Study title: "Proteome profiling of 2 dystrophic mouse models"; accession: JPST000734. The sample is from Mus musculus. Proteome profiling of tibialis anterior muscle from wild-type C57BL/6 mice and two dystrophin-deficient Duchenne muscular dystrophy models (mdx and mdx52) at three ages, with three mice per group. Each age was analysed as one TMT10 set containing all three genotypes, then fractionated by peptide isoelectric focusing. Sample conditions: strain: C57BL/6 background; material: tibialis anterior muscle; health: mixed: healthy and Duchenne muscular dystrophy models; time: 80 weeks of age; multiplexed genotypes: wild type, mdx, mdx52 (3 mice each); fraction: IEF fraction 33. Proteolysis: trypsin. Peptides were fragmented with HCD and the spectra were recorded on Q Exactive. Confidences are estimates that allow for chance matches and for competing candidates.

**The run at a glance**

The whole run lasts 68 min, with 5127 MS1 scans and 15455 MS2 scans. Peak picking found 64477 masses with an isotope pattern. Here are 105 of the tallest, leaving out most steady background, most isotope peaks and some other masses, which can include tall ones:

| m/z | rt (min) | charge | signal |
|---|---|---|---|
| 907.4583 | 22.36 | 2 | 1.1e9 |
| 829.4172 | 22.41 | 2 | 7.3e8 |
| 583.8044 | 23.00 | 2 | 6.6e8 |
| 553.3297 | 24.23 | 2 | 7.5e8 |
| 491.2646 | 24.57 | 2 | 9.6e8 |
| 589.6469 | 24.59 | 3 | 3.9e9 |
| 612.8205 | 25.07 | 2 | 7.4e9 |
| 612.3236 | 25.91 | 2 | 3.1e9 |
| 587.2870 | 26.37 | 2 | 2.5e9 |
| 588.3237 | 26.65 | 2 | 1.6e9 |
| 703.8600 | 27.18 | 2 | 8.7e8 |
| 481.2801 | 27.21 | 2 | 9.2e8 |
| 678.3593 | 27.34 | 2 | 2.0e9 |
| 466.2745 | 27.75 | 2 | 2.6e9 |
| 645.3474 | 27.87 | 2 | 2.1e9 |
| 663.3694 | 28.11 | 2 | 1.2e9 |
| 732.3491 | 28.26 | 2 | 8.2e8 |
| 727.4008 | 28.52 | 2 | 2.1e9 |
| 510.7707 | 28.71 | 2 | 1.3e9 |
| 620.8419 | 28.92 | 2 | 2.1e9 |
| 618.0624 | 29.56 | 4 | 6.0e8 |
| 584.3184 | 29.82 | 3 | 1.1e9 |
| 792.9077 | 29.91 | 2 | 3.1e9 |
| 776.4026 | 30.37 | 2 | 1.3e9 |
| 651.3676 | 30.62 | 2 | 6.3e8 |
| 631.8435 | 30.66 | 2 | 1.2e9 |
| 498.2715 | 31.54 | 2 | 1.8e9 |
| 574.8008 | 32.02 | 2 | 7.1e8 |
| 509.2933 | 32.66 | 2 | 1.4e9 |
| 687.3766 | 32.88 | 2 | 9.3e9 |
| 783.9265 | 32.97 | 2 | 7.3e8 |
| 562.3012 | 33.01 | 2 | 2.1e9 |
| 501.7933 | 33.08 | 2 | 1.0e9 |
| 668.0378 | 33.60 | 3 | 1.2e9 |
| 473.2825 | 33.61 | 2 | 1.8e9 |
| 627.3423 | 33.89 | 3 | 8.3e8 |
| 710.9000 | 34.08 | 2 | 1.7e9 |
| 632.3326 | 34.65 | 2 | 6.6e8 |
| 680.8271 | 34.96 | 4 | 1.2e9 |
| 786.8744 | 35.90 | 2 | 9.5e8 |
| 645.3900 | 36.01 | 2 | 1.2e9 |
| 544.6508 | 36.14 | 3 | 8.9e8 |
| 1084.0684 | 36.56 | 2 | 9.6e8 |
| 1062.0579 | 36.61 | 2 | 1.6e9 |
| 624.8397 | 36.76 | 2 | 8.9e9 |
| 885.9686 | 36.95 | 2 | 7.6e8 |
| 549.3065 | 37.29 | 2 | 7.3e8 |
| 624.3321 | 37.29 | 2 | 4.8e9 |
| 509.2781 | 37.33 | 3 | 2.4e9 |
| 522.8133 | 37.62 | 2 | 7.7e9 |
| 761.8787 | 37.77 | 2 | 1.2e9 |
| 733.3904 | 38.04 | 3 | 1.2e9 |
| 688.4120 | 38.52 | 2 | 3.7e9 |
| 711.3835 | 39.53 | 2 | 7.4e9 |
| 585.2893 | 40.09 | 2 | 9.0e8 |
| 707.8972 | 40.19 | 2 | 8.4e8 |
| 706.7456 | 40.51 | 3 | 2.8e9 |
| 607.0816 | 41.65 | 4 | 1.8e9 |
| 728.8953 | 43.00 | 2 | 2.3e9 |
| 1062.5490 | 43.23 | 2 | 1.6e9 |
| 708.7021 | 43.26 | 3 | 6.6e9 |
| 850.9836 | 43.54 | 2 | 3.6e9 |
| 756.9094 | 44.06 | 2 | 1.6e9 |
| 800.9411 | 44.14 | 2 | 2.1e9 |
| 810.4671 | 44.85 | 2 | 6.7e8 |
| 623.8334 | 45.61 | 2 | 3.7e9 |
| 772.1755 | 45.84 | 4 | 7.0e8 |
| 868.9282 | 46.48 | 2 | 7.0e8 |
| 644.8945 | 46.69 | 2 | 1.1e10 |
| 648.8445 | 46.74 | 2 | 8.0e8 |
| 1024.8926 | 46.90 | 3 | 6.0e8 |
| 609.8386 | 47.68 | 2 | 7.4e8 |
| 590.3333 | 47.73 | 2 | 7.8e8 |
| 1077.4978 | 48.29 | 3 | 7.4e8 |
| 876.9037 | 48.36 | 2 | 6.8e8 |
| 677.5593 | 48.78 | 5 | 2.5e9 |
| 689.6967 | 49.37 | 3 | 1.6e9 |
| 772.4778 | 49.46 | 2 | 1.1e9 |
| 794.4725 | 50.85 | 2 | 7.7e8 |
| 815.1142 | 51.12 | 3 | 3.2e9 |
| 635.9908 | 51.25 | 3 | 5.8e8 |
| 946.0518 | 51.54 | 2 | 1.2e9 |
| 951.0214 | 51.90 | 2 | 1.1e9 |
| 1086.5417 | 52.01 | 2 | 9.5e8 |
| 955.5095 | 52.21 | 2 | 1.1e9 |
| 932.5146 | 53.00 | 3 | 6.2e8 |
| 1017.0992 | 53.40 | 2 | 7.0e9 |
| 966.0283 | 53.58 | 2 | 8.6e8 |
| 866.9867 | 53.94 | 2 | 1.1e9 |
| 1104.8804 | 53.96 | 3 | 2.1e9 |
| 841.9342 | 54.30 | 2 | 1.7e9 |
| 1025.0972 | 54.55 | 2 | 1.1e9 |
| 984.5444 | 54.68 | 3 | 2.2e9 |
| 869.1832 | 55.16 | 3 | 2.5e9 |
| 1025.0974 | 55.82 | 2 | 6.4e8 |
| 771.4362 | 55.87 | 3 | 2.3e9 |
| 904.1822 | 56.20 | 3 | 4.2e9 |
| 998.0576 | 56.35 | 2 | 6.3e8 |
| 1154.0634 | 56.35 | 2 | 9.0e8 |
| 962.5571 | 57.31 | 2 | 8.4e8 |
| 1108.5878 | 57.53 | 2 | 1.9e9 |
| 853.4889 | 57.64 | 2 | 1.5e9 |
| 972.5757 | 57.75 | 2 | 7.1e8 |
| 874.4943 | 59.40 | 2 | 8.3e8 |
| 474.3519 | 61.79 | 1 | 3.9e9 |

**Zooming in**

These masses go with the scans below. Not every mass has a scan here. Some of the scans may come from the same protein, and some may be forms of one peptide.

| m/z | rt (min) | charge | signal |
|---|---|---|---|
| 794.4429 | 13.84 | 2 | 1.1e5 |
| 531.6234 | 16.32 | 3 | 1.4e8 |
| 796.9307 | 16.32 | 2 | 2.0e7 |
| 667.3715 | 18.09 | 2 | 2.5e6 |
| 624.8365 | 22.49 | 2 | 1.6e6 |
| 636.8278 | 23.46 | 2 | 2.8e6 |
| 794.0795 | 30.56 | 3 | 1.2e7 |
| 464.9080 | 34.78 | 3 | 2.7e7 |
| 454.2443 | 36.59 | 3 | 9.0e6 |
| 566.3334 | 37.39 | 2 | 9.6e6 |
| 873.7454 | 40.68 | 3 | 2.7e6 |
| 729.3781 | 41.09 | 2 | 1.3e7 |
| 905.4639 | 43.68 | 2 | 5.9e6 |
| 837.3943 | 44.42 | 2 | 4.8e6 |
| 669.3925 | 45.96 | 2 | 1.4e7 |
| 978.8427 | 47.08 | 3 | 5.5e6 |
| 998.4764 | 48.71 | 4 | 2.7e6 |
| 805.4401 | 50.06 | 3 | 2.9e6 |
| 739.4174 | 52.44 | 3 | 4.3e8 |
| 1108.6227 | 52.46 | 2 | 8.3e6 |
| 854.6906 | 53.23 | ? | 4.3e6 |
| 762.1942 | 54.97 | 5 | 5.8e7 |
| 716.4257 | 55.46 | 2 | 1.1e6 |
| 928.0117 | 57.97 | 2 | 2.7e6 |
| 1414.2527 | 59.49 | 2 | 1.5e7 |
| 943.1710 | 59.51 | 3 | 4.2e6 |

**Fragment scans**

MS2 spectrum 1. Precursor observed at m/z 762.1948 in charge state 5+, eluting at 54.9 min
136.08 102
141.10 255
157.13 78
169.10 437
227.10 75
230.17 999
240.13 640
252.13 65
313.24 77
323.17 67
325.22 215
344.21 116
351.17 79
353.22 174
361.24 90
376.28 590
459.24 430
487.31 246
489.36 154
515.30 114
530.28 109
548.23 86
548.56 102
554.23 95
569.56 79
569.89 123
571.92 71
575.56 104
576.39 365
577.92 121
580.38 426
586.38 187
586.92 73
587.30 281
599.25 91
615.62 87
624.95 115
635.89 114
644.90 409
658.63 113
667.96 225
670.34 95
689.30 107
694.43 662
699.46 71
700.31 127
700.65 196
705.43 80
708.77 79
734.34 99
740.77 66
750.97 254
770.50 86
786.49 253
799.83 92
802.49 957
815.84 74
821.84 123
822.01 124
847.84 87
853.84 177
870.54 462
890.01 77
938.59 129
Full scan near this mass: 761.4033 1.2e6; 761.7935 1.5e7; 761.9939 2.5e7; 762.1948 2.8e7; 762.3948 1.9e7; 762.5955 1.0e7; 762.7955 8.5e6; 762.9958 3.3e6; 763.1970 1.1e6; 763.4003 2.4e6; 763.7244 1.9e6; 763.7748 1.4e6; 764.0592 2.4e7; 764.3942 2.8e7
Shortlist:
#1 [TMT6plex]-NDQEVVRSLDK[Succinyl]ENQESLVSLNEGGMETVK[TMT6plex] with an M+1 precursor, 0.35
Peak labels: tag ion 230.17 | y1+ 376.28 | b2+ 459.24 | y3+ 576.39 | b3+ 587.30 | y4++ 353.22 | b1+ 344.21 | y4+ 705.43

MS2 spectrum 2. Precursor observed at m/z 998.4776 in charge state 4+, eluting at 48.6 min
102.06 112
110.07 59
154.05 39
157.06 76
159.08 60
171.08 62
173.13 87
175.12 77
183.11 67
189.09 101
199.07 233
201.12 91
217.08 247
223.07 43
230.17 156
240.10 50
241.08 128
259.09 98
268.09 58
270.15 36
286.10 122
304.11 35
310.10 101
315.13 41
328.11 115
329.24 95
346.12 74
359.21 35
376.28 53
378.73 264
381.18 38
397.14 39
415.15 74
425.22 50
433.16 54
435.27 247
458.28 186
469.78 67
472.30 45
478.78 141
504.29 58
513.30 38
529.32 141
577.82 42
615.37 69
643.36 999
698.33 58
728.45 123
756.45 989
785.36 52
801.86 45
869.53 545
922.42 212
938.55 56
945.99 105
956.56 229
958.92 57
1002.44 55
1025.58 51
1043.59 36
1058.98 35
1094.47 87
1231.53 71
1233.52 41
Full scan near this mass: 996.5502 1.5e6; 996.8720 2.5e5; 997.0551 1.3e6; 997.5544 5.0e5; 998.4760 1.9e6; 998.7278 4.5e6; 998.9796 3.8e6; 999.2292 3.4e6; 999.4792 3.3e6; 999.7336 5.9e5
Shortlist:
#1 [TMT6plex]-VEANLLSSEESLSASELSGEQLQEHGDHSC[Carbamidomethyl]LSYR, 0.90
Peak labels: b4+ 643.36 | b5+ 756.45 | b6+ 869.53 | internal SE 217.08 | internal SE-H2O 199.07 | b7+ 956.56 | y7+ 922.42 | b2+ 458.28 | tag ion 230.17 | b3+ 529.32 | internal EE-H2O 241.08 | a5+ 728.45 | internal SSE-H2O 286.10 | internal SEE-H2O 328.11 | immonium E 102.06 | internal SE-CO 189.09 | internal EE 259.09 | b1+ 329.24 | internal LS 201.12 | y9+ 1094.47 | internal LS-CO 173.13 | y1+ 175.12 | internal SEE 346.12 | y10+ 1231.53 | a4+ 615.37 | internal LS-H2O 183.11 | internal SA 159.08 | immonium H 110.07 | y5+ 698.33 | b7-H2O+ 938.55 | internal SSEE 433.16 | y6+ 785.36 | b8-H2O+ 1025.58 | y3+ 425.22 | internal EAN 315.13 | b8+ 1043.59 | internal SSE 304.11

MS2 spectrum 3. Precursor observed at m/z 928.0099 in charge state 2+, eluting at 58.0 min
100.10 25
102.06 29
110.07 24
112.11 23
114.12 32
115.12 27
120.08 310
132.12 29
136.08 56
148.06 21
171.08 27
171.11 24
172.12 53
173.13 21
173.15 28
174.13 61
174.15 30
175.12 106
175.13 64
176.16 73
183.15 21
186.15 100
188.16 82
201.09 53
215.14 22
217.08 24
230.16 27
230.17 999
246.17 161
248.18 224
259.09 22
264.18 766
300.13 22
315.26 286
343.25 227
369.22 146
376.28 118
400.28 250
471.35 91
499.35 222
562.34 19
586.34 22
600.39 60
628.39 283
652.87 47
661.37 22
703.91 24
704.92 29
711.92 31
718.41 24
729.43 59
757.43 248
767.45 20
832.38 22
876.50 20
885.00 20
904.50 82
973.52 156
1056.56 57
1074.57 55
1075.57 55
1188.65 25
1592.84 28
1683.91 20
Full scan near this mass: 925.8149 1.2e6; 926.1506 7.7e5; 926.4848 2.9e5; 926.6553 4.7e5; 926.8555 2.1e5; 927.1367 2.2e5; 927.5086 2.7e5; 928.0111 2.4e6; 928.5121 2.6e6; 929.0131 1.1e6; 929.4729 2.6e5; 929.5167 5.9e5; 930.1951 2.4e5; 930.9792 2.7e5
Shortlist: unknown

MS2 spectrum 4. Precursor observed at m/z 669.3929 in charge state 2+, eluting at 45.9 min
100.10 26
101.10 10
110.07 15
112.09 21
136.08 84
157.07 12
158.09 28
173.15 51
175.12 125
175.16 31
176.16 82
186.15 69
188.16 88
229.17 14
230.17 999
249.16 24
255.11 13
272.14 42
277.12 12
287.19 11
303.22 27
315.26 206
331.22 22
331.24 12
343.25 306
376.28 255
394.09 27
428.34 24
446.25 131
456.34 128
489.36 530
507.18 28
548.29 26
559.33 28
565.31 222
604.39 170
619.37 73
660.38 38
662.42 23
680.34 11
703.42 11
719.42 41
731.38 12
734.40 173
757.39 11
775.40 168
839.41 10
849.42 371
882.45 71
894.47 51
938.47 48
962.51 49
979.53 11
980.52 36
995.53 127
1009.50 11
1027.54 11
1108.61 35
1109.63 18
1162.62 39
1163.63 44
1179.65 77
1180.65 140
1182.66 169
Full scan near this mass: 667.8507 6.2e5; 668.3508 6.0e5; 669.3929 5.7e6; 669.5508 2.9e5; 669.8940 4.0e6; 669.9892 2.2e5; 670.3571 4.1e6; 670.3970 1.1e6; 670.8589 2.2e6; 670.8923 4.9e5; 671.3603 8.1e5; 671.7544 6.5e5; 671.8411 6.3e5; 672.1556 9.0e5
Shortlist:
#1 [TMT6plex]-LLM[Dioxidation]DDLK[TMT6plex], 0.90
Peak labels: tag ion 230.17 | y2+ 489.36 | b5+ 849.42 | b1+ 343.25 | y1+ 376.28 | a1+ 315.26 | b4+ 734.40 | y3+ 604.39 | b2+ 456.34 | y6+ 995.53 | b3+ 619.37 | y5+ 882.45 | b6+ 962.51 | y4+ 719.42 | internal LM[Dioxidation]DD 507.18 | internal M[Dioxidation]DD 394.09 | a2+ 428.34 | internal LM[Dioxidation] 277.12

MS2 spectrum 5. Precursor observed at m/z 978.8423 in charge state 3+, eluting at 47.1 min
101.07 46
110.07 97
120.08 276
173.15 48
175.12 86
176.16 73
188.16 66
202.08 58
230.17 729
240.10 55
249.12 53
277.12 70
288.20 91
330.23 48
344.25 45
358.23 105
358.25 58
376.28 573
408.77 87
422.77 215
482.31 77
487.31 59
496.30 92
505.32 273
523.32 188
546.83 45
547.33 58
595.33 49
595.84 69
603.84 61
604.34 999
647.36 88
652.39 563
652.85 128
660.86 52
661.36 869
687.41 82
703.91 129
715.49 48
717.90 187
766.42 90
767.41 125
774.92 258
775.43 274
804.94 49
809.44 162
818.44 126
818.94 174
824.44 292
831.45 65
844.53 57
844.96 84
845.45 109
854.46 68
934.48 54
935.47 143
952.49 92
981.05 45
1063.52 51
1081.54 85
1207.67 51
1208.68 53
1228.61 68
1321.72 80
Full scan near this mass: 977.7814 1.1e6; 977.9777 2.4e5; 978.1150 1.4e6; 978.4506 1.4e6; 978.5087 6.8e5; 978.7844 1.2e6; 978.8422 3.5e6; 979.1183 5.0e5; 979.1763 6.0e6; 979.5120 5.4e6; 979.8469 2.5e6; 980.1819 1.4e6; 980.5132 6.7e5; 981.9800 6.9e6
Shortlist:
#1 [TMT6plex]-QK[TMT6plex]EFTDNINSAFEQGDFEK[TMT6plex], 0.99
Peak labels: b6++ 604.34 | b7++ 661.36 | tag ion 230.17 | y1+ 376.28 | y3+ 652.39 | y5+ 824.44 | immonium F 120.08 | b9++ isotope 775.43 | y2+ 505.32 | b9++ 774.92 | b3++ 422.77 | b8++ 717.90 | b10++ isotope 818.94 | b10-H2O++ 809.44 | y6-NH3+ 935.47 | b7-NH3++ 652.85 | b10++ 818.44 | y4+ 767.41 | b11-NH3++ 845.45 | b1+ 358.23 | y6+ 952.49 | b4++ 496.30 | b9-NH3++ 766.42 | y7+ 1081.54 | b11-H2O++ 844.96 | b7+ 1321.72 | internal EF 277.12 | b6-H2O++ isotope 595.84 | y8+ 1228.61 | y2-H2O+ 487.31 | b2++ 358.25 | internal NS 202.08 | b5++ isotope 547.33 | b3+ 844.53 | y6-H2O+ 934.48 | internal FT 249.12 | b6+ isotope 1208.68 | b6+ 1207.67 | y7-H2O+ 1063.52 | b6-H2O++ 595.33 | b2+ 715.49 | a1+ 330.23 | immonium Q 101.07 | b5++ 546.83

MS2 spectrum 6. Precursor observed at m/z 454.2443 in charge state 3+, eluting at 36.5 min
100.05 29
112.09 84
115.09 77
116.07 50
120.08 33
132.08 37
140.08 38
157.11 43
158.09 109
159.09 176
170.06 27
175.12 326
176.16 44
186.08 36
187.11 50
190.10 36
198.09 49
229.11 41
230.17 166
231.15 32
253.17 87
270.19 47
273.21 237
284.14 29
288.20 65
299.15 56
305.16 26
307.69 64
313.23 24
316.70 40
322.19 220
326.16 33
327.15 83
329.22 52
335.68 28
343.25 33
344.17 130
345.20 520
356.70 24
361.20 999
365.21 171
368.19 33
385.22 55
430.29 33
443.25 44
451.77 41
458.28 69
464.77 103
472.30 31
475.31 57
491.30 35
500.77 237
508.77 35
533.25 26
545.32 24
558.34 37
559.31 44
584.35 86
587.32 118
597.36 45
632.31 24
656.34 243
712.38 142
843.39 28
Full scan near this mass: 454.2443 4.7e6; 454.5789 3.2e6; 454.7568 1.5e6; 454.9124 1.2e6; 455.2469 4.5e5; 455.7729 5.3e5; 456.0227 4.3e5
Shortlist:
#1 [TMT6plex]-DLRDVGDWR, 0.99
Peak labels: y2+ 361.20 | b1+ 345.20 | y1+ 175.12 | b7++ 500.77 | immonium W 159.09 | b4++ 365.21 | tag ion 230.17 | b4-NH3+ 712.38 | y2-NH3+ 344.17 | y1-NH3+ 158.09 | immonium R-NH3 112.09 | b2+ 458.28 | b3++ 307.69 | internal LRD 385.22 | internal LR 270.19 | b3-NH3+ 597.36 | b6++ 443.25 | y1-H2O+ 157.11 | y8++ 508.77 | a2+ 430.29 | y4+ 533.25 | y5+ 632.31 | b4-NH3++ 356.70

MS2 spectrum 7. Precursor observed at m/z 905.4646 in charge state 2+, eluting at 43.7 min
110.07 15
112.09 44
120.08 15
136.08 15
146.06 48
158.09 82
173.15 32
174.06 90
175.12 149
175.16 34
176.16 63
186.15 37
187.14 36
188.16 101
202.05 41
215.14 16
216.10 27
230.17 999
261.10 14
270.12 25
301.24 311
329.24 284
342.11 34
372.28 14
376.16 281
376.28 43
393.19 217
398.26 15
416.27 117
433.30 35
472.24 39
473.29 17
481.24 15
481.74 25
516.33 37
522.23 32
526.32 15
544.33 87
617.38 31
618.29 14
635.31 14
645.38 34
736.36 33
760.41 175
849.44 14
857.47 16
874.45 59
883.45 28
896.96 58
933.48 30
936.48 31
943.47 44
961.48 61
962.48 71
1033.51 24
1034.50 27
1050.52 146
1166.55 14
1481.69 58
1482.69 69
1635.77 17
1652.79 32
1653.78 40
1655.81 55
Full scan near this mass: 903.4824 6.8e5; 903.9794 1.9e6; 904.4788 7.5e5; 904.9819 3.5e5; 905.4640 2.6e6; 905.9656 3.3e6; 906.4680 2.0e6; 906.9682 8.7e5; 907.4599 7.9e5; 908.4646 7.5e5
Shortlist:
#1 [TMT6plex]-VSQTDNSITLEW[Dioxidation]R, 0.90
Peak labels: tag ion 230.17 | a1+ 301.24 | b1+ 329.24 | y2-NH3+ 376.16 | y2+ 393.19 | b5+ 760.41 | y1+ 175.12 | y8+ 1050.52 | b2+ 416.27 | b3+ 544.33 | y1-NH3+ 158.09 | b7+ isotope 962.48 | y12+ isotope 1482.69 | b7+ 961.48 | b6+ 874.45 | y12+ 1481.69 | precursor-NH3++ 896.96 | b7-H2O+ 943.47 | immonium R-NH3 112.09 | a3+ 516.33 | internal IT-CO 187.14 | b4+ 645.38 | y5+ 736.36 | y3+ 522.23 | y7+ 936.48 | a4+ 617.38 | a7+ 933.48 | internal SQ 216.10 | internal IT 215.14 | b2-H2O+ 398.26 | b3-H2O+ 526.32 | y4-NH3+ 618.29 | y6+ 849.44 | y4+ 635.31

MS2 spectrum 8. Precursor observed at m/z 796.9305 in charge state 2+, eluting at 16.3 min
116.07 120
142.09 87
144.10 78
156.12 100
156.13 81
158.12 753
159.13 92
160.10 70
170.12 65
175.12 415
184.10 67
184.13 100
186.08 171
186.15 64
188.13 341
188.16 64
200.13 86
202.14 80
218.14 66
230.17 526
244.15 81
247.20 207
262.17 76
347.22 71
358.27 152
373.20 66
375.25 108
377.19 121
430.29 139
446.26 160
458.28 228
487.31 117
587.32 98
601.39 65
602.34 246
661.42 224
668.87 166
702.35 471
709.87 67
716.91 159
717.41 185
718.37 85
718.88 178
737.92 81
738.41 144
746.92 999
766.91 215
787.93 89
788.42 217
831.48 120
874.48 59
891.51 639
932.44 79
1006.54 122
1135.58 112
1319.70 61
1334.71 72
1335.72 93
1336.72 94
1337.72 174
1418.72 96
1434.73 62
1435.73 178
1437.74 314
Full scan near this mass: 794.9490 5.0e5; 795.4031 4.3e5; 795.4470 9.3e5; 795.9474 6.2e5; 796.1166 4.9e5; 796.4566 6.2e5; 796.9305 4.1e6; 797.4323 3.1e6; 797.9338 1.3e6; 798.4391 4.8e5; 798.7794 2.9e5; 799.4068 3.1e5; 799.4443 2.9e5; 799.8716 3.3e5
Shortlist:
#1 [TMT6plex]-K[Succinyl]EDTEK[TMT6plex]ER, 0.90
Peak labels: y5+ 891.51 | tag ion 230.17 | b3+ 702.35 | y1+ 175.12 | b1+ 458.28 | y3+ 661.42 | precursor-NH3++ 788.42 | y5++ 446.26 | a1+ 430.29 | y6+ 1006.54 | y7+ 1135.58 | b2+ 587.32 | precursor-H2O++ 787.93 | b5+ 932.44 | b7++ 709.87 | y5-NH3+ 874.48

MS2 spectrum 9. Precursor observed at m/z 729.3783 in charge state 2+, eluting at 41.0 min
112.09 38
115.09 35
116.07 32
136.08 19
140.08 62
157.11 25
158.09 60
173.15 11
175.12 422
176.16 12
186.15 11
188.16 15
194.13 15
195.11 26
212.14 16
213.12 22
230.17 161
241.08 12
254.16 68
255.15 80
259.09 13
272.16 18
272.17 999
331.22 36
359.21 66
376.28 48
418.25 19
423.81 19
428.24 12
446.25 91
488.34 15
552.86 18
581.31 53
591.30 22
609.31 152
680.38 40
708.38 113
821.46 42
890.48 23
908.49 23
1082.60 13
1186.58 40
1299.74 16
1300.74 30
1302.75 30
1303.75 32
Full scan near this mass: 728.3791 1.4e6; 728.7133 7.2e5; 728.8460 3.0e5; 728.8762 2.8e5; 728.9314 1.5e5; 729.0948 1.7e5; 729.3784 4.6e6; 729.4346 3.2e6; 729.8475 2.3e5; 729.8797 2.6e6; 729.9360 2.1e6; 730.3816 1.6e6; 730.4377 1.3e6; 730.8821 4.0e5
Shortlist:
#1 [TMT6plex]-ESYVLSYDPR, 0.99
Peak labels: y2+ 272.17 | y1+ 175.12 | tag ion 230.17 | b3+ 609.31 | b4+ 708.38 | b2+ 446.25 | y2-NH3+ 255.15 | y2-H2O+ 254.16 | b1+ 359.21 | y1-NH3+ 158.09 | a3+ 581.31 | b5+ 821.46 | b8+ 1186.58 | a4+ 680.38 | immonium R-NH3 112.09 | a1+ 331.22 | y1-H2O+ 157.11 | b6-H2O+ 890.48 | b6+ 908.49 | b3-H2O+ 591.30 | immonium Y 136.08 | a2+ 418.25 | b2-H2O+ 428.24

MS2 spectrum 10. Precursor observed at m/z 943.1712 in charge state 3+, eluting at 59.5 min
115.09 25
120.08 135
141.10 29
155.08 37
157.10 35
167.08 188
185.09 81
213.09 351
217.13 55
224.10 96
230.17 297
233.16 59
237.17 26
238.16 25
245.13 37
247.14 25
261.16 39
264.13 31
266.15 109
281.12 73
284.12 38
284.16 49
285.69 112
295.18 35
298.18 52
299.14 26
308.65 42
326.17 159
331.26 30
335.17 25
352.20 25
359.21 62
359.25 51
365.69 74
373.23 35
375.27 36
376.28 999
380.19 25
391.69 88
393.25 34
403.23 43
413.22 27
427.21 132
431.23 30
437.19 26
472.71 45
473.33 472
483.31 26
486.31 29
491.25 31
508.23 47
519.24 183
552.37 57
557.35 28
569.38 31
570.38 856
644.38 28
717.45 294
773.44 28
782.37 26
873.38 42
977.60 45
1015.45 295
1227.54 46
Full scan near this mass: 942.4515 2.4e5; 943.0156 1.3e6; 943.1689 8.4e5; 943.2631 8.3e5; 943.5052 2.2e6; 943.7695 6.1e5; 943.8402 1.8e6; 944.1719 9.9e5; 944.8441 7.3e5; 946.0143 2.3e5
Shortlist:
#1 [TMT6plex]-EC[Carbamidomethyl]PPC[Carbamidomethyl]AAPDLLGGPSVFIFPPK[TMT6plex], 0.90
Peak labels: y1+ 376.28 | y3+ 570.38 | y2+ 473.33 | internal PD 213.09 | tag ion 230.17 | b7+ 1015.45 | y4+ 717.45 | internal PS-H2O 167.08 | b2+ 519.24 | internal PDL 326.17 | immonium F 120.08 | y3++ 285.69 | internal PSV-H2O 266.15 | internal PS 185.09 | b1+ 359.21 | internal FI-CO 233.16 | y3-H2O+ 552.37 | internal FP-CO 217.13 | y1-NH3+ 359.25 | internal PSV 284.16 | b9+ 1227.54 | y6+ 977.60 | b5+ 873.38 | internal FI 261.16 | internal APD 284.12 | internal FP 245.13 | internal GP 155.08 | internal PS-CO 157.10 | a2+ 491.25 | internal PSVF 431.23 | y2++ 237.17 | internal GGPS 299.14 | internal VF 247.14

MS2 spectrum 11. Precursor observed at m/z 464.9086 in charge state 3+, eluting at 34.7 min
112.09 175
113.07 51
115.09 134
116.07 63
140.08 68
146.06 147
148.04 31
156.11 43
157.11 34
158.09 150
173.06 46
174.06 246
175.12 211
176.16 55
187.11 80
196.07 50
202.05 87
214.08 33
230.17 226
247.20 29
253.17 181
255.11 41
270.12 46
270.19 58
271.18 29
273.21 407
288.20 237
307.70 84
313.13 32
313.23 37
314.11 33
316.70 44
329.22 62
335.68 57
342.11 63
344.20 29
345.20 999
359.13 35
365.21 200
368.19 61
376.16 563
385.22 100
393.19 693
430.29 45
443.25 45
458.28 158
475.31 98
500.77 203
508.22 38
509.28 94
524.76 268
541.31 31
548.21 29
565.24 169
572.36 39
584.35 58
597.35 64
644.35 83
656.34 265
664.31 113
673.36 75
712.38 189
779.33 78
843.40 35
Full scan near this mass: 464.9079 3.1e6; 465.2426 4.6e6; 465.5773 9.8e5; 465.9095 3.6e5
Relative to scan 6, the neutral mass is about 31.99 Da heavier. Shared peaks include that scan's b1+, b2+, b3++, b4++, b6++, b7++ and y1+. Moved by the same mass, divided by the ion's charge: scan 6's y2+ to 393.19, y4+ to 565.24, y5+ to 664.31, y8++ to 524.76.
Shortlist:
#1 [TMT6plex]-DLRDVGDW[Dioxidation]R, 0.90
Peak labels: b1+ 345.20 | y2+ 393.19 | y2-NH3+ 376.16 | y8++ 524.76 | tag ion 230.17 | y1+ 175.12 | b7++ 500.77 | b4++ 365.21 | b4-NH3+ 712.38 | immonium R-NH3 112.09 | y4+ 565.24 | b2+ 458.28 | y1-NH3+ 158.09 | y5+ 664.31 | internal LRD 385.22 | b3++ 307.70 | y6+ 779.33 | b3-NH3+ 597.35 | internal LR 270.19 | internal GD 173.06 | b6++ 443.25 | a2+ 430.29 | y3+ 508.22 | y1-H2O+ 157.11 | y4-NH3+ 548.21

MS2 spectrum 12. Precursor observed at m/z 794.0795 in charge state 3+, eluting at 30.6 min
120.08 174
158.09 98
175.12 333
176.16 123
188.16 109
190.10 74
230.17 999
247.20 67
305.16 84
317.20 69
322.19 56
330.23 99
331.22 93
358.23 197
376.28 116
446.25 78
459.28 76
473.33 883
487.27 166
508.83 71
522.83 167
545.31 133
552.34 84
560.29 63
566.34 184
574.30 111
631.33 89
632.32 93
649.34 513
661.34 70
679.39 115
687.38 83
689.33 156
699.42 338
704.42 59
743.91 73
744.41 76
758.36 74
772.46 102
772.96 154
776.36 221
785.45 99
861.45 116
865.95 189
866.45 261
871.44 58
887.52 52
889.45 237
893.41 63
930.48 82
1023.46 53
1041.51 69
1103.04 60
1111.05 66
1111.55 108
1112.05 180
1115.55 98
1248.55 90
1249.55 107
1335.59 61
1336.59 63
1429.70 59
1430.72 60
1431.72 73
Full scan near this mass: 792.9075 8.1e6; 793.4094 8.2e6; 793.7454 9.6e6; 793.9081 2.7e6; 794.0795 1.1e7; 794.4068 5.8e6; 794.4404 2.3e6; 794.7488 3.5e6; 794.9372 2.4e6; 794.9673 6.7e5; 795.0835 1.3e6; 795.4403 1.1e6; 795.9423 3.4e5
Shortlist:
#1 [TMT6plex]-QESLK[TMT6plex]SPEEEDQQAFR with an M+1 precursor, 0.99
Peak labels: tag ion 230.17 | y5+ 649.34 | y1+ 175.12 | b11++ isotope 866.45 | b1+ 358.23 | b11++ 865.95 | b6++ 566.34 | immonium F 120.08 | b5++ 522.83 | b2+ 487.27 | b8++ 679.39 | b3+ 574.30 | y10+ isotope 1249.55 | a1+ 330.23 | y1-NH3+ 158.09 | y5-NH3+ 632.32 | y10+ 1248.55 | y2-NH3+ 305.16 | b4+ 687.38 | a2+ 459.28 | b9++ isotope 744.41 | b9++ 743.91 | y7+ 893.41 | y11+ isotope 1336.59 | y11+ 1335.59 | y2+ 322.19

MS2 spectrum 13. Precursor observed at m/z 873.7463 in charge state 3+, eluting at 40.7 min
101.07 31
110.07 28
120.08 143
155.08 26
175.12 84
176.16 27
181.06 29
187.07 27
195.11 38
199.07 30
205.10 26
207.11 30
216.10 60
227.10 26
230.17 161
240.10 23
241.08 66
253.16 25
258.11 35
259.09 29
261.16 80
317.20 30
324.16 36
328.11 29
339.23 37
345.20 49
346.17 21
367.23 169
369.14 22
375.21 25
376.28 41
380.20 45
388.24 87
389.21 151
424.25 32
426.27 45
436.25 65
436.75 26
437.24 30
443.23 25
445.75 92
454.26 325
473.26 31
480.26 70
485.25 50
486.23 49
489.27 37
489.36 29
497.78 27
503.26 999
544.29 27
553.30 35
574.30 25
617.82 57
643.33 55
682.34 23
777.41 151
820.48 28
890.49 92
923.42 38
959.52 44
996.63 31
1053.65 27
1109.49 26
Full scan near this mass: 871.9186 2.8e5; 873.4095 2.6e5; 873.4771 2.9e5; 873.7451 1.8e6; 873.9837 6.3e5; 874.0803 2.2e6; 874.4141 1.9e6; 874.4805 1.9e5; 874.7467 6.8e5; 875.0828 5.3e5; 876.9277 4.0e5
Shortlist:
#1 [TMT6plex]-HSPPELSQEEFGESFADPGSSR, 0.99
Peak labels: y5+ 503.26 | b2+ 454.26 | b1+ 367.23 | tag ion 230.17 | b5++ 389.21 | b5+ 777.41 | immonium F 120.08 | b6+ 890.49 | b6++ 445.75 | y1+ 175.12 | b7-H2O++ 480.26 | internal EE-H2O 241.08 | b2-H2O+ 436.25 | internal SQ 216.10 | b9++ 617.82 | y5-H2O+ 485.25 | y5-NH3+ 486.23 | a2+ 426.27 | b5-H2O++ 380.20 | b7-H2O+ 959.52 | y9+ 923.42 | internal PP 195.11 | b7++ 489.27 | a1+ 339.23 | internal PPE 324.16 | b8++ 553.30 | internal QE 258.11 | immonium Q 101.07 | internal PPEL 437.24 | internal EE 259.09 | immonium H 110.07 | internal GE 187.07 | b8-H2O++ 544.29 | y11+ 1109.49 | b6-H2O++ 436.75 | internal PG 155.08 | internal PE 227.10 | internal FG 205.10 | b10++ 682.34 | internal QE-H2O 240.10

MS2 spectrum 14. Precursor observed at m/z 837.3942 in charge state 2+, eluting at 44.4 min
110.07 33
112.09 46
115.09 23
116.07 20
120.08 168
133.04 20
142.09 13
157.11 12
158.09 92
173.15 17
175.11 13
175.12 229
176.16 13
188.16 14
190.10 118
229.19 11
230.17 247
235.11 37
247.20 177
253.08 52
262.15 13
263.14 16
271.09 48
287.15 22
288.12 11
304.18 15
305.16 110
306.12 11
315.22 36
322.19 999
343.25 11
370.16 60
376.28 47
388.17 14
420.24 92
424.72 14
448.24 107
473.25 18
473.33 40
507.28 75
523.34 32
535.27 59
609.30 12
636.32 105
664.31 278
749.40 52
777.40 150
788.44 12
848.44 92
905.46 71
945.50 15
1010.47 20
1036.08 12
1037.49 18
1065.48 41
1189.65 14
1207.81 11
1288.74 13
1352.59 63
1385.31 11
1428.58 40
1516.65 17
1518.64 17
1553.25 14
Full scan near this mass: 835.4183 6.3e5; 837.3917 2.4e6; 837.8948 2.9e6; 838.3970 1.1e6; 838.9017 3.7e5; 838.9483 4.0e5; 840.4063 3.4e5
Shortlist:
#1 [TMT6plex]-W[Dioxidation]SELAGC[Carbamidomethyl]TADFR, 0.90
Peak labels: y2+ 322.19 | b3+ 664.31 | tag ion 230.17 | y1+ 175.12 | immonium F 120.08 | b4+ 777.40 | y2-NH3+ 305.16 | b1+ 448.24 | a3+ 636.32 | a1+ 420.24 | y1-NH3+ 158.09 | b5+ 848.44 | a2+ 507.28 | b6+ 905.46 | b10+ 1352.59 | b2+ 535.27 | a4+ 749.40 | immonium R-NH3 112.09 | b7+ 1065.48 | immonium C(cam) 133.04 | y9+ 1010.47 | a7+ 1037.49 | y2-H2O+ 304.18 | y5+ 609.30 | y1-H2O+ 157.11 | internal TAD 288.12

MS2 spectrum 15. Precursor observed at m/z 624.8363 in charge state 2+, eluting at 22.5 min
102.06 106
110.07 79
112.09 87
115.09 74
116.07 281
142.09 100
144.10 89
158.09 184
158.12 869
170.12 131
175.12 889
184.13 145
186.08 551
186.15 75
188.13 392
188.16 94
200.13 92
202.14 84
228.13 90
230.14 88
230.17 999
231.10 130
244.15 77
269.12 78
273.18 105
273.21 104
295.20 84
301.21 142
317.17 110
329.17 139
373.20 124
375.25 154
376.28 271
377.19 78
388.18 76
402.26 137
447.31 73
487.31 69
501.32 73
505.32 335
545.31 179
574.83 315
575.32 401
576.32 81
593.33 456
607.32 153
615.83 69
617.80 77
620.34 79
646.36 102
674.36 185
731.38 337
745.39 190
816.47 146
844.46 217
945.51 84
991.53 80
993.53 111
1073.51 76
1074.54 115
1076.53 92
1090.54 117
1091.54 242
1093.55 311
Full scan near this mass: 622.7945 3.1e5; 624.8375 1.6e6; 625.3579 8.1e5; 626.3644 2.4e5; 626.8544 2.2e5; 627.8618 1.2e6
Shortlist:
#1 [TMT6plex]-SK[Succinyl]EGLTER, 0.90
Peak labels: tag ion 230.17 | y1+ 175.12 | b4+ 731.38 | b5+ 844.46 | b3+ 674.36 | y1-NH3+ 158.09 | b2+ 545.31 | a5+ 816.47 | immonium E 102.06 | a3+ 646.36 | immonium R-NH3 112.09 | b6+ 945.51 | y3-NH3+ 388.18 | precursor-H2O++ 615.83

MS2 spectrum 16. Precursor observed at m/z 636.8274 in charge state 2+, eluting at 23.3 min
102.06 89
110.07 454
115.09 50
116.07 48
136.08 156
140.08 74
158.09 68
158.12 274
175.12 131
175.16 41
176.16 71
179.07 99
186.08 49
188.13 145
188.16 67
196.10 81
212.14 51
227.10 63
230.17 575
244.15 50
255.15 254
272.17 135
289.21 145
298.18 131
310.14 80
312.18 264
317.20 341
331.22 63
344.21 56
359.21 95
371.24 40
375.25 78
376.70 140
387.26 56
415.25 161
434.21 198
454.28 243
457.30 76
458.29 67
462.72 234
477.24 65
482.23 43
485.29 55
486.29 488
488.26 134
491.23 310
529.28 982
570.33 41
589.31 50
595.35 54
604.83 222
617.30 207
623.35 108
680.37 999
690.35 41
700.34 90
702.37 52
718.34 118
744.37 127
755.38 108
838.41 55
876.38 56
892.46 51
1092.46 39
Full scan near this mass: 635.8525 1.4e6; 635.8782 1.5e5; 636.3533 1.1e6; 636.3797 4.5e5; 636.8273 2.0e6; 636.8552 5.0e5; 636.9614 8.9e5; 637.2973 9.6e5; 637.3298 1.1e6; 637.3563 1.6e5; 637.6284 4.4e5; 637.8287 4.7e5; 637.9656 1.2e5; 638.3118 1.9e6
Shortlist:
#1 [TMT6plex]-SPDPEM[Oxidation]VPR, 0.99
Peak labels: y6-CH4SO+ 680.37 | b3+ 529.28 | tag ion 230.17 | b1+ 317.20 | y2-NH3+ 255.15 | y4-CH4SO+ 454.28 | precursor-CH4SO++ 604.83 | a1+ 289.21 | y2+ 272.17 | y1+ 175.12 | y6+ 744.37 | b5+ 755.38 | immonium E 102.06 | internal PDP 310.14 | y1-NH3+ 158.09 | b6-CH4SO+ 838.41 | y8-CH4SO+ 892.46 | y3+ 371.24

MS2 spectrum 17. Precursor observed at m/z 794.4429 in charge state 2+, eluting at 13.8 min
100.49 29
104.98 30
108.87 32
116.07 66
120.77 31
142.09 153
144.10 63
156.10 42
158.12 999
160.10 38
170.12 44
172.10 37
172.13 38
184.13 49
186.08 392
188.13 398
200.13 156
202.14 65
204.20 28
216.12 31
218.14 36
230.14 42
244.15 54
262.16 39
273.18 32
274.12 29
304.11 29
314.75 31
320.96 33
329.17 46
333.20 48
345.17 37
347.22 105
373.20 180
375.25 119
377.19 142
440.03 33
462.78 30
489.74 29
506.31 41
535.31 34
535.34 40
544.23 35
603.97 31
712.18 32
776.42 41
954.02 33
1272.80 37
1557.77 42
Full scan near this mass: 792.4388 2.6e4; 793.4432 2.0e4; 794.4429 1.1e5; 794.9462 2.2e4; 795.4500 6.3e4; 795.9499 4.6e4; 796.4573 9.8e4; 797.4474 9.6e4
Shortlist: unidentified

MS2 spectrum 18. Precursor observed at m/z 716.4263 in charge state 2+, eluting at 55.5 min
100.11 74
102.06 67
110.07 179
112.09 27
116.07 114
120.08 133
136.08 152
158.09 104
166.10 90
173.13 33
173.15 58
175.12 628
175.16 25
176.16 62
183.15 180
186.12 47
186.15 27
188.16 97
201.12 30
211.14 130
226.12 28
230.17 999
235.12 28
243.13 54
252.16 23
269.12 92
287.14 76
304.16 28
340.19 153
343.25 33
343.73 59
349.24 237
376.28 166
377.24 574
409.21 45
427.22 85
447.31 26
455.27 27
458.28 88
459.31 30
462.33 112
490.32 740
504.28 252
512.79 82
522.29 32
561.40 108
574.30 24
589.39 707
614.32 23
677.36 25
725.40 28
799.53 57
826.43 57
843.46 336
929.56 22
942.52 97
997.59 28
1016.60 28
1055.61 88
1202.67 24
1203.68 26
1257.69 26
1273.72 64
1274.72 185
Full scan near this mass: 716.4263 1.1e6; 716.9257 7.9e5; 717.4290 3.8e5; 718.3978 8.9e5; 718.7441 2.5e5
Shortlist:
#1 [TMT6plex]-FLVPIESIER, 0.99
Peak labels: tag ion 230.17 | b2+ 490.32 | b3+ 589.39 | y1+ 175.12 | b1+ 377.24 | y7+ 843.46 | y4+ 504.28 | a1+ 349.24 | internal PI-CO 183.15 | internal PIE 340.19 | immonium F 120.08 | internal PI 211.14 | a2+ 462.33 | a3+ 561.40 | y1-NH3+ 158.09 | y8+ 942.52 | y9+ 1055.61 | internal PIES 427.22 | y2-NH3+ 287.14 | immonium E 102.06 | b5+ 799.53 | y7-NH3+ 826.43 | internal IE 243.13 | internal SI-CO 173.13 | internal SI 201.12 | b7-H2O+ 997.59 | y2+ 304.16 | immonium R-NH3 112.09

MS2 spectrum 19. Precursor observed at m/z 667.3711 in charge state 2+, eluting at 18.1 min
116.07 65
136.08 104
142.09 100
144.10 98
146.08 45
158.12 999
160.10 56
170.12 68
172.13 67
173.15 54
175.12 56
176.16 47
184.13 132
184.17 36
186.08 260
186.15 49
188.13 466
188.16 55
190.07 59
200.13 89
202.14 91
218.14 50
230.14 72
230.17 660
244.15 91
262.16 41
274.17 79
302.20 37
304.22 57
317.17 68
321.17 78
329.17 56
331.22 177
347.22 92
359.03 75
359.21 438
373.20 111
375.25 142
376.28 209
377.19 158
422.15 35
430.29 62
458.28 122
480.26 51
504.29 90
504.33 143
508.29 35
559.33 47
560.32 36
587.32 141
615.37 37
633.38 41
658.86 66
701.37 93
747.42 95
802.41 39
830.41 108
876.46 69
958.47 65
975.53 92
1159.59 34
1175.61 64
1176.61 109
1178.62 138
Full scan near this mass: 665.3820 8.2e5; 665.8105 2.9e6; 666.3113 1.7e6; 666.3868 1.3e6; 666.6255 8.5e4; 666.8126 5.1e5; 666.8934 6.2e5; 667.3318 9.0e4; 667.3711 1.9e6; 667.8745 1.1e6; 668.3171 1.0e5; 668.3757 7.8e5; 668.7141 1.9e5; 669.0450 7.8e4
Shortlist:
#1 [TMT6plex]-VEENEQK[TMT6plex], 0.55
#2 [TMT6plex]-EVENEQK[TMT6plex], 0.40
Peak labels (top candidate): tag ion 230.17 | y1+ 376.28 | y2+ 504.33 | b3+ 587.32 | b2+ 458.28 | b5+ 830.41 | y4+ 747.42 | b4+ 701.37 | y5+ 876.46 | precursor-NH3++ 658.86 | b6+ 958.47 | a2+ 430.29 | a3+ 559.33 | y3+ 633.38 | a5+ 802.41 | y3-H2O+ 615.37

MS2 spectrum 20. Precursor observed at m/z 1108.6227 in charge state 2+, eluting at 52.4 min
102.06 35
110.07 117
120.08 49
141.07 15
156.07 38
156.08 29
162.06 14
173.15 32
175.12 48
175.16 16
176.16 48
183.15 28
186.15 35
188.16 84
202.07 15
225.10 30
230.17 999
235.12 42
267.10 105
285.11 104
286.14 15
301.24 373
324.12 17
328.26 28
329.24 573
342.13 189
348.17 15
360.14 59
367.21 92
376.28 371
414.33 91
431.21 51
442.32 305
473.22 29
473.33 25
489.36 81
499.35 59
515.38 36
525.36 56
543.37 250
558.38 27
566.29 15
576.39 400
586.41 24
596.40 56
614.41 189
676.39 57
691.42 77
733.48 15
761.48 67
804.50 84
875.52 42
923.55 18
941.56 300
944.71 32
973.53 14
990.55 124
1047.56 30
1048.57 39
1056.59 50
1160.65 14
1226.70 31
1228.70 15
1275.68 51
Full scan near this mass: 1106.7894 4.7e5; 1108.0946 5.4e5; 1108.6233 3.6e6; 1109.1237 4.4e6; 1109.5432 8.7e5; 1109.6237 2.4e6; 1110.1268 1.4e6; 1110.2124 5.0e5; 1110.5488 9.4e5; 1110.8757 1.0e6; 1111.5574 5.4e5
Shortlist:
#1 [TMT6plex]-VITAFNDGLN[Deamidated]HLDSLK[TMT6plex], 0.99
Peak labels: tag ion 230.17 | b1+ 329.24 | y3+ 576.39 | a1+ 301.24 | y1+ 376.28 | b2+ 442.32 | y6+ 941.56 | b3+ 543.37 | b4+ 614.41 | b7+ 990.55 | immonium H 110.07 | a2+ 414.33 | y5+ 804.50 | y2+ 489.36 | y4+ 691.42 | b5+ 761.48 | b4-H2O+ 596.40 | b3-H2O+ 525.36 | b10+ 1275.68 | y7+ 1056.59 | immonium F 120.08 | b6+ 875.52 | b8+ isotope 1048.57 | a3+ 515.38 | y9+ 1226.70 | b8+ 1047.56 | y3-H2O+ 558.38 | a4+ 586.41 | y6-H2O+ 923.55 | internal DGL 286.14 | a5+ 733.48 | b9+ 1160.65

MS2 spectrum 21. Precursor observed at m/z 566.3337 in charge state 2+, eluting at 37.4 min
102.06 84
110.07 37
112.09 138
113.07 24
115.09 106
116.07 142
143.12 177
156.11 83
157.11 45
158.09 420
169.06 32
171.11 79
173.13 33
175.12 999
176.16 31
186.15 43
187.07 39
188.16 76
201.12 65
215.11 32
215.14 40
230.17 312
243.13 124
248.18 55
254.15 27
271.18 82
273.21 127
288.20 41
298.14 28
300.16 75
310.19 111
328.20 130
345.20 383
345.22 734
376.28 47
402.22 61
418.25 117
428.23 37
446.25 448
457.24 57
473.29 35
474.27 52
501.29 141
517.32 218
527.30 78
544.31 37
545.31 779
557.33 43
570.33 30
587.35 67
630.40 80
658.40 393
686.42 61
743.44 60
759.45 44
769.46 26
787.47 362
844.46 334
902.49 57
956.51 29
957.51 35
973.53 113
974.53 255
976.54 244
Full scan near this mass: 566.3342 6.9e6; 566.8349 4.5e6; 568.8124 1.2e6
Shortlist:
#1 [TMT6plex]-DTVIEGLR, 0.99
Peak labels: y1+ 175.12 | b3+ 545.31 | y3+ 345.22 | b2+ 446.25 | y1-NH3+ 158.09 | b4+ 658.40 | b1+ 345.20 | y7+ 787.47 | b6+ 844.46 | tag ion 230.17 | a3+ 517.32 | internal GL-CO 143.12 | immonium R-NH3 112.09 | y3-NH3+ 328.20 | internal IE 243.13 | a2+ 418.25 | immonium E 102.06 | y2-NH3+ 271.18 | a4+ 630.40 | internal GL 171.11 | b3-H2O+ 527.30 | internal IEG 300.16 | y5+ 587.35 | internal TV 201.12 | y6+ 686.42 | y4-NH3+ 457.24 | y4+ 474.27 | y1-H2O+ 157.11 | precursor-H2O++ 557.33 | y2+ 288.20 | internal IE-CO 215.14 | internal EG 187.07 | b2-H2O+ 428.23 | internal TV-CO 173.13 | internal EG-H2O 169.06 | y5-NH3+ 570.33 | y7-H2O+ 769.46

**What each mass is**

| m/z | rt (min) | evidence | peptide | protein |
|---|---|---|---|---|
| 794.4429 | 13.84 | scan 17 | unknown | - |
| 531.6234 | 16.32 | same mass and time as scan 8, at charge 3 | [TMT6plex]-K[Succinyl]EDTEK[TMT6plex]ER | Tnni2 (or a close relative) |
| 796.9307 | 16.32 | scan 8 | [TMT6plex]-K[Succinyl]EDTEK[TMT6plex]ER | Tnni2 (or a close relative) |
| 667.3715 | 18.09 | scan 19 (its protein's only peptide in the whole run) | [TMT6plex]-VEENEQK[TMT6plex] (uncertain) | Diaph2, if the peptide is right (rests on one peptide) |
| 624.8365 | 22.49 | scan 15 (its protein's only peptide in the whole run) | [TMT6plex]-SK[Succinyl]EGLTER | Kars1 (rests on one peptide) |
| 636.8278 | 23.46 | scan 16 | [TMT6plex]-SPDPEM[Oxidation]VPR | Sec16a |
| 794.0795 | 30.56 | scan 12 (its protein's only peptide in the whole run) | [TMT6plex]-QESLK[TMT6plex]SPEEEDQQAFR with an M+1 precursor | Nes (rests on one peptide) |
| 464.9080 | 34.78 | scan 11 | [TMT6plex]-DLRDVGDW[Dioxidation]R | Tnni2 |
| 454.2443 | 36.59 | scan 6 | [TMT6plex]-DLRDVGDWR | Tnni2 |
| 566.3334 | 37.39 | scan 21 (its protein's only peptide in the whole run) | [TMT6plex]-DTVIEGLR | Agpat3 (rests on one peptide) |
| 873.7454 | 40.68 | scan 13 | [TMT6plex]-HSPPELSQEEFGESFADPGSSR | Sec16a |
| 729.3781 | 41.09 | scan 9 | [TMT6plex]-ESYVLSYDPR | Endog |
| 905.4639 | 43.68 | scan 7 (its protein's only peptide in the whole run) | [TMT6plex]-VSQTDNSITLEW[Dioxidation]R | Tnc (rests on one peptide) |
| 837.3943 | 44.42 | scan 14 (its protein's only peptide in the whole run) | [TMT6plex]-W[Dioxidation]SELAGC[Carbamidomethyl]TADFR | Lman2 (rests on one peptide) |
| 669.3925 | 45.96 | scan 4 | [TMT6plex]-LLM[Dioxidation]DDLK[TMT6plex] | Acsl1 |
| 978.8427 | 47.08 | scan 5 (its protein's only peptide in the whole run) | [TMT6plex]-QK[TMT6plex]EFTDNINSAFEQGDFEK[TMT6plex] | Hscb (rests on one peptide) |
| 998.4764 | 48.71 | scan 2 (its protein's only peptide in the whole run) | [TMT6plex]-VEANLLSSEESLSASELSGEQLQEHGDHSC[Carbamidomethyl]LSYR | Acacb (rests on one peptide) |
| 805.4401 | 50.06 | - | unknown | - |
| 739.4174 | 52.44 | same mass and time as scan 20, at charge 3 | [TMT6plex]-VITAFNDGLN[Deamidated]HLDSLK[TMT6plex] | Hbbt1 |
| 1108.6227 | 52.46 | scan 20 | [TMT6plex]-VITAFNDGLN[Deamidated]HLDSLK[TMT6plex] | Hbbt1 |
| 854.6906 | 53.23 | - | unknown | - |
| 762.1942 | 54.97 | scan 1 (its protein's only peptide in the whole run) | [TMT6plex]-NDQEVVRSLDK[Succinyl]ENQESLVSLNEGGMETVK[TMT6plex] with an M+1 precursor (only a guess) | Nes, if the peptide is right (rests on one peptide) |
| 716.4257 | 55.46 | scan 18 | [TMT6plex]-FLVPIESIER | Endog |
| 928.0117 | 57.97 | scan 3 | unknown | - |
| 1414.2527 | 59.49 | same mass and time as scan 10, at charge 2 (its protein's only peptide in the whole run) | [TMT6plex]-EC[Carbamidomethyl]PPC[Carbamidomethyl]AAPDLLGGPSVFIFPPK[TMT6plex] | Ig-like domain-containing protein (Q9D8L4) (rests on one peptide) |
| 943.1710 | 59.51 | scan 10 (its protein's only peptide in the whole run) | [TMT6plex]-EC[Carbamidomethyl]PPC[Carbamidomethyl]AAPDLLGGPSVFIFPPK[TMT6plex] | Ig-like domain-containing protein (Q9D8L4) (rests on one peptide) |

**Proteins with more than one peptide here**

- Scans 6, 8 and 11: 2 peptides of Troponin I, fast skeletal muscle (Tnni2, P13412). These scans cover residues 146-162 of its 182 residues. 1 of the peptides could also come from a close relative.
- Scans 9 and 18: 2 peptides of Endonuclease G, mitochondrial (Endog, O08600). These scans cover residues 76-85 and 260-269 of its 294 residues.
- Scans 13 and 16: 2 peptides of Protein transport protein Sec16A (Sec16a, E9QAT4). These scans cover residues 2043-2051 and 2057-2078 of its 2357 residues.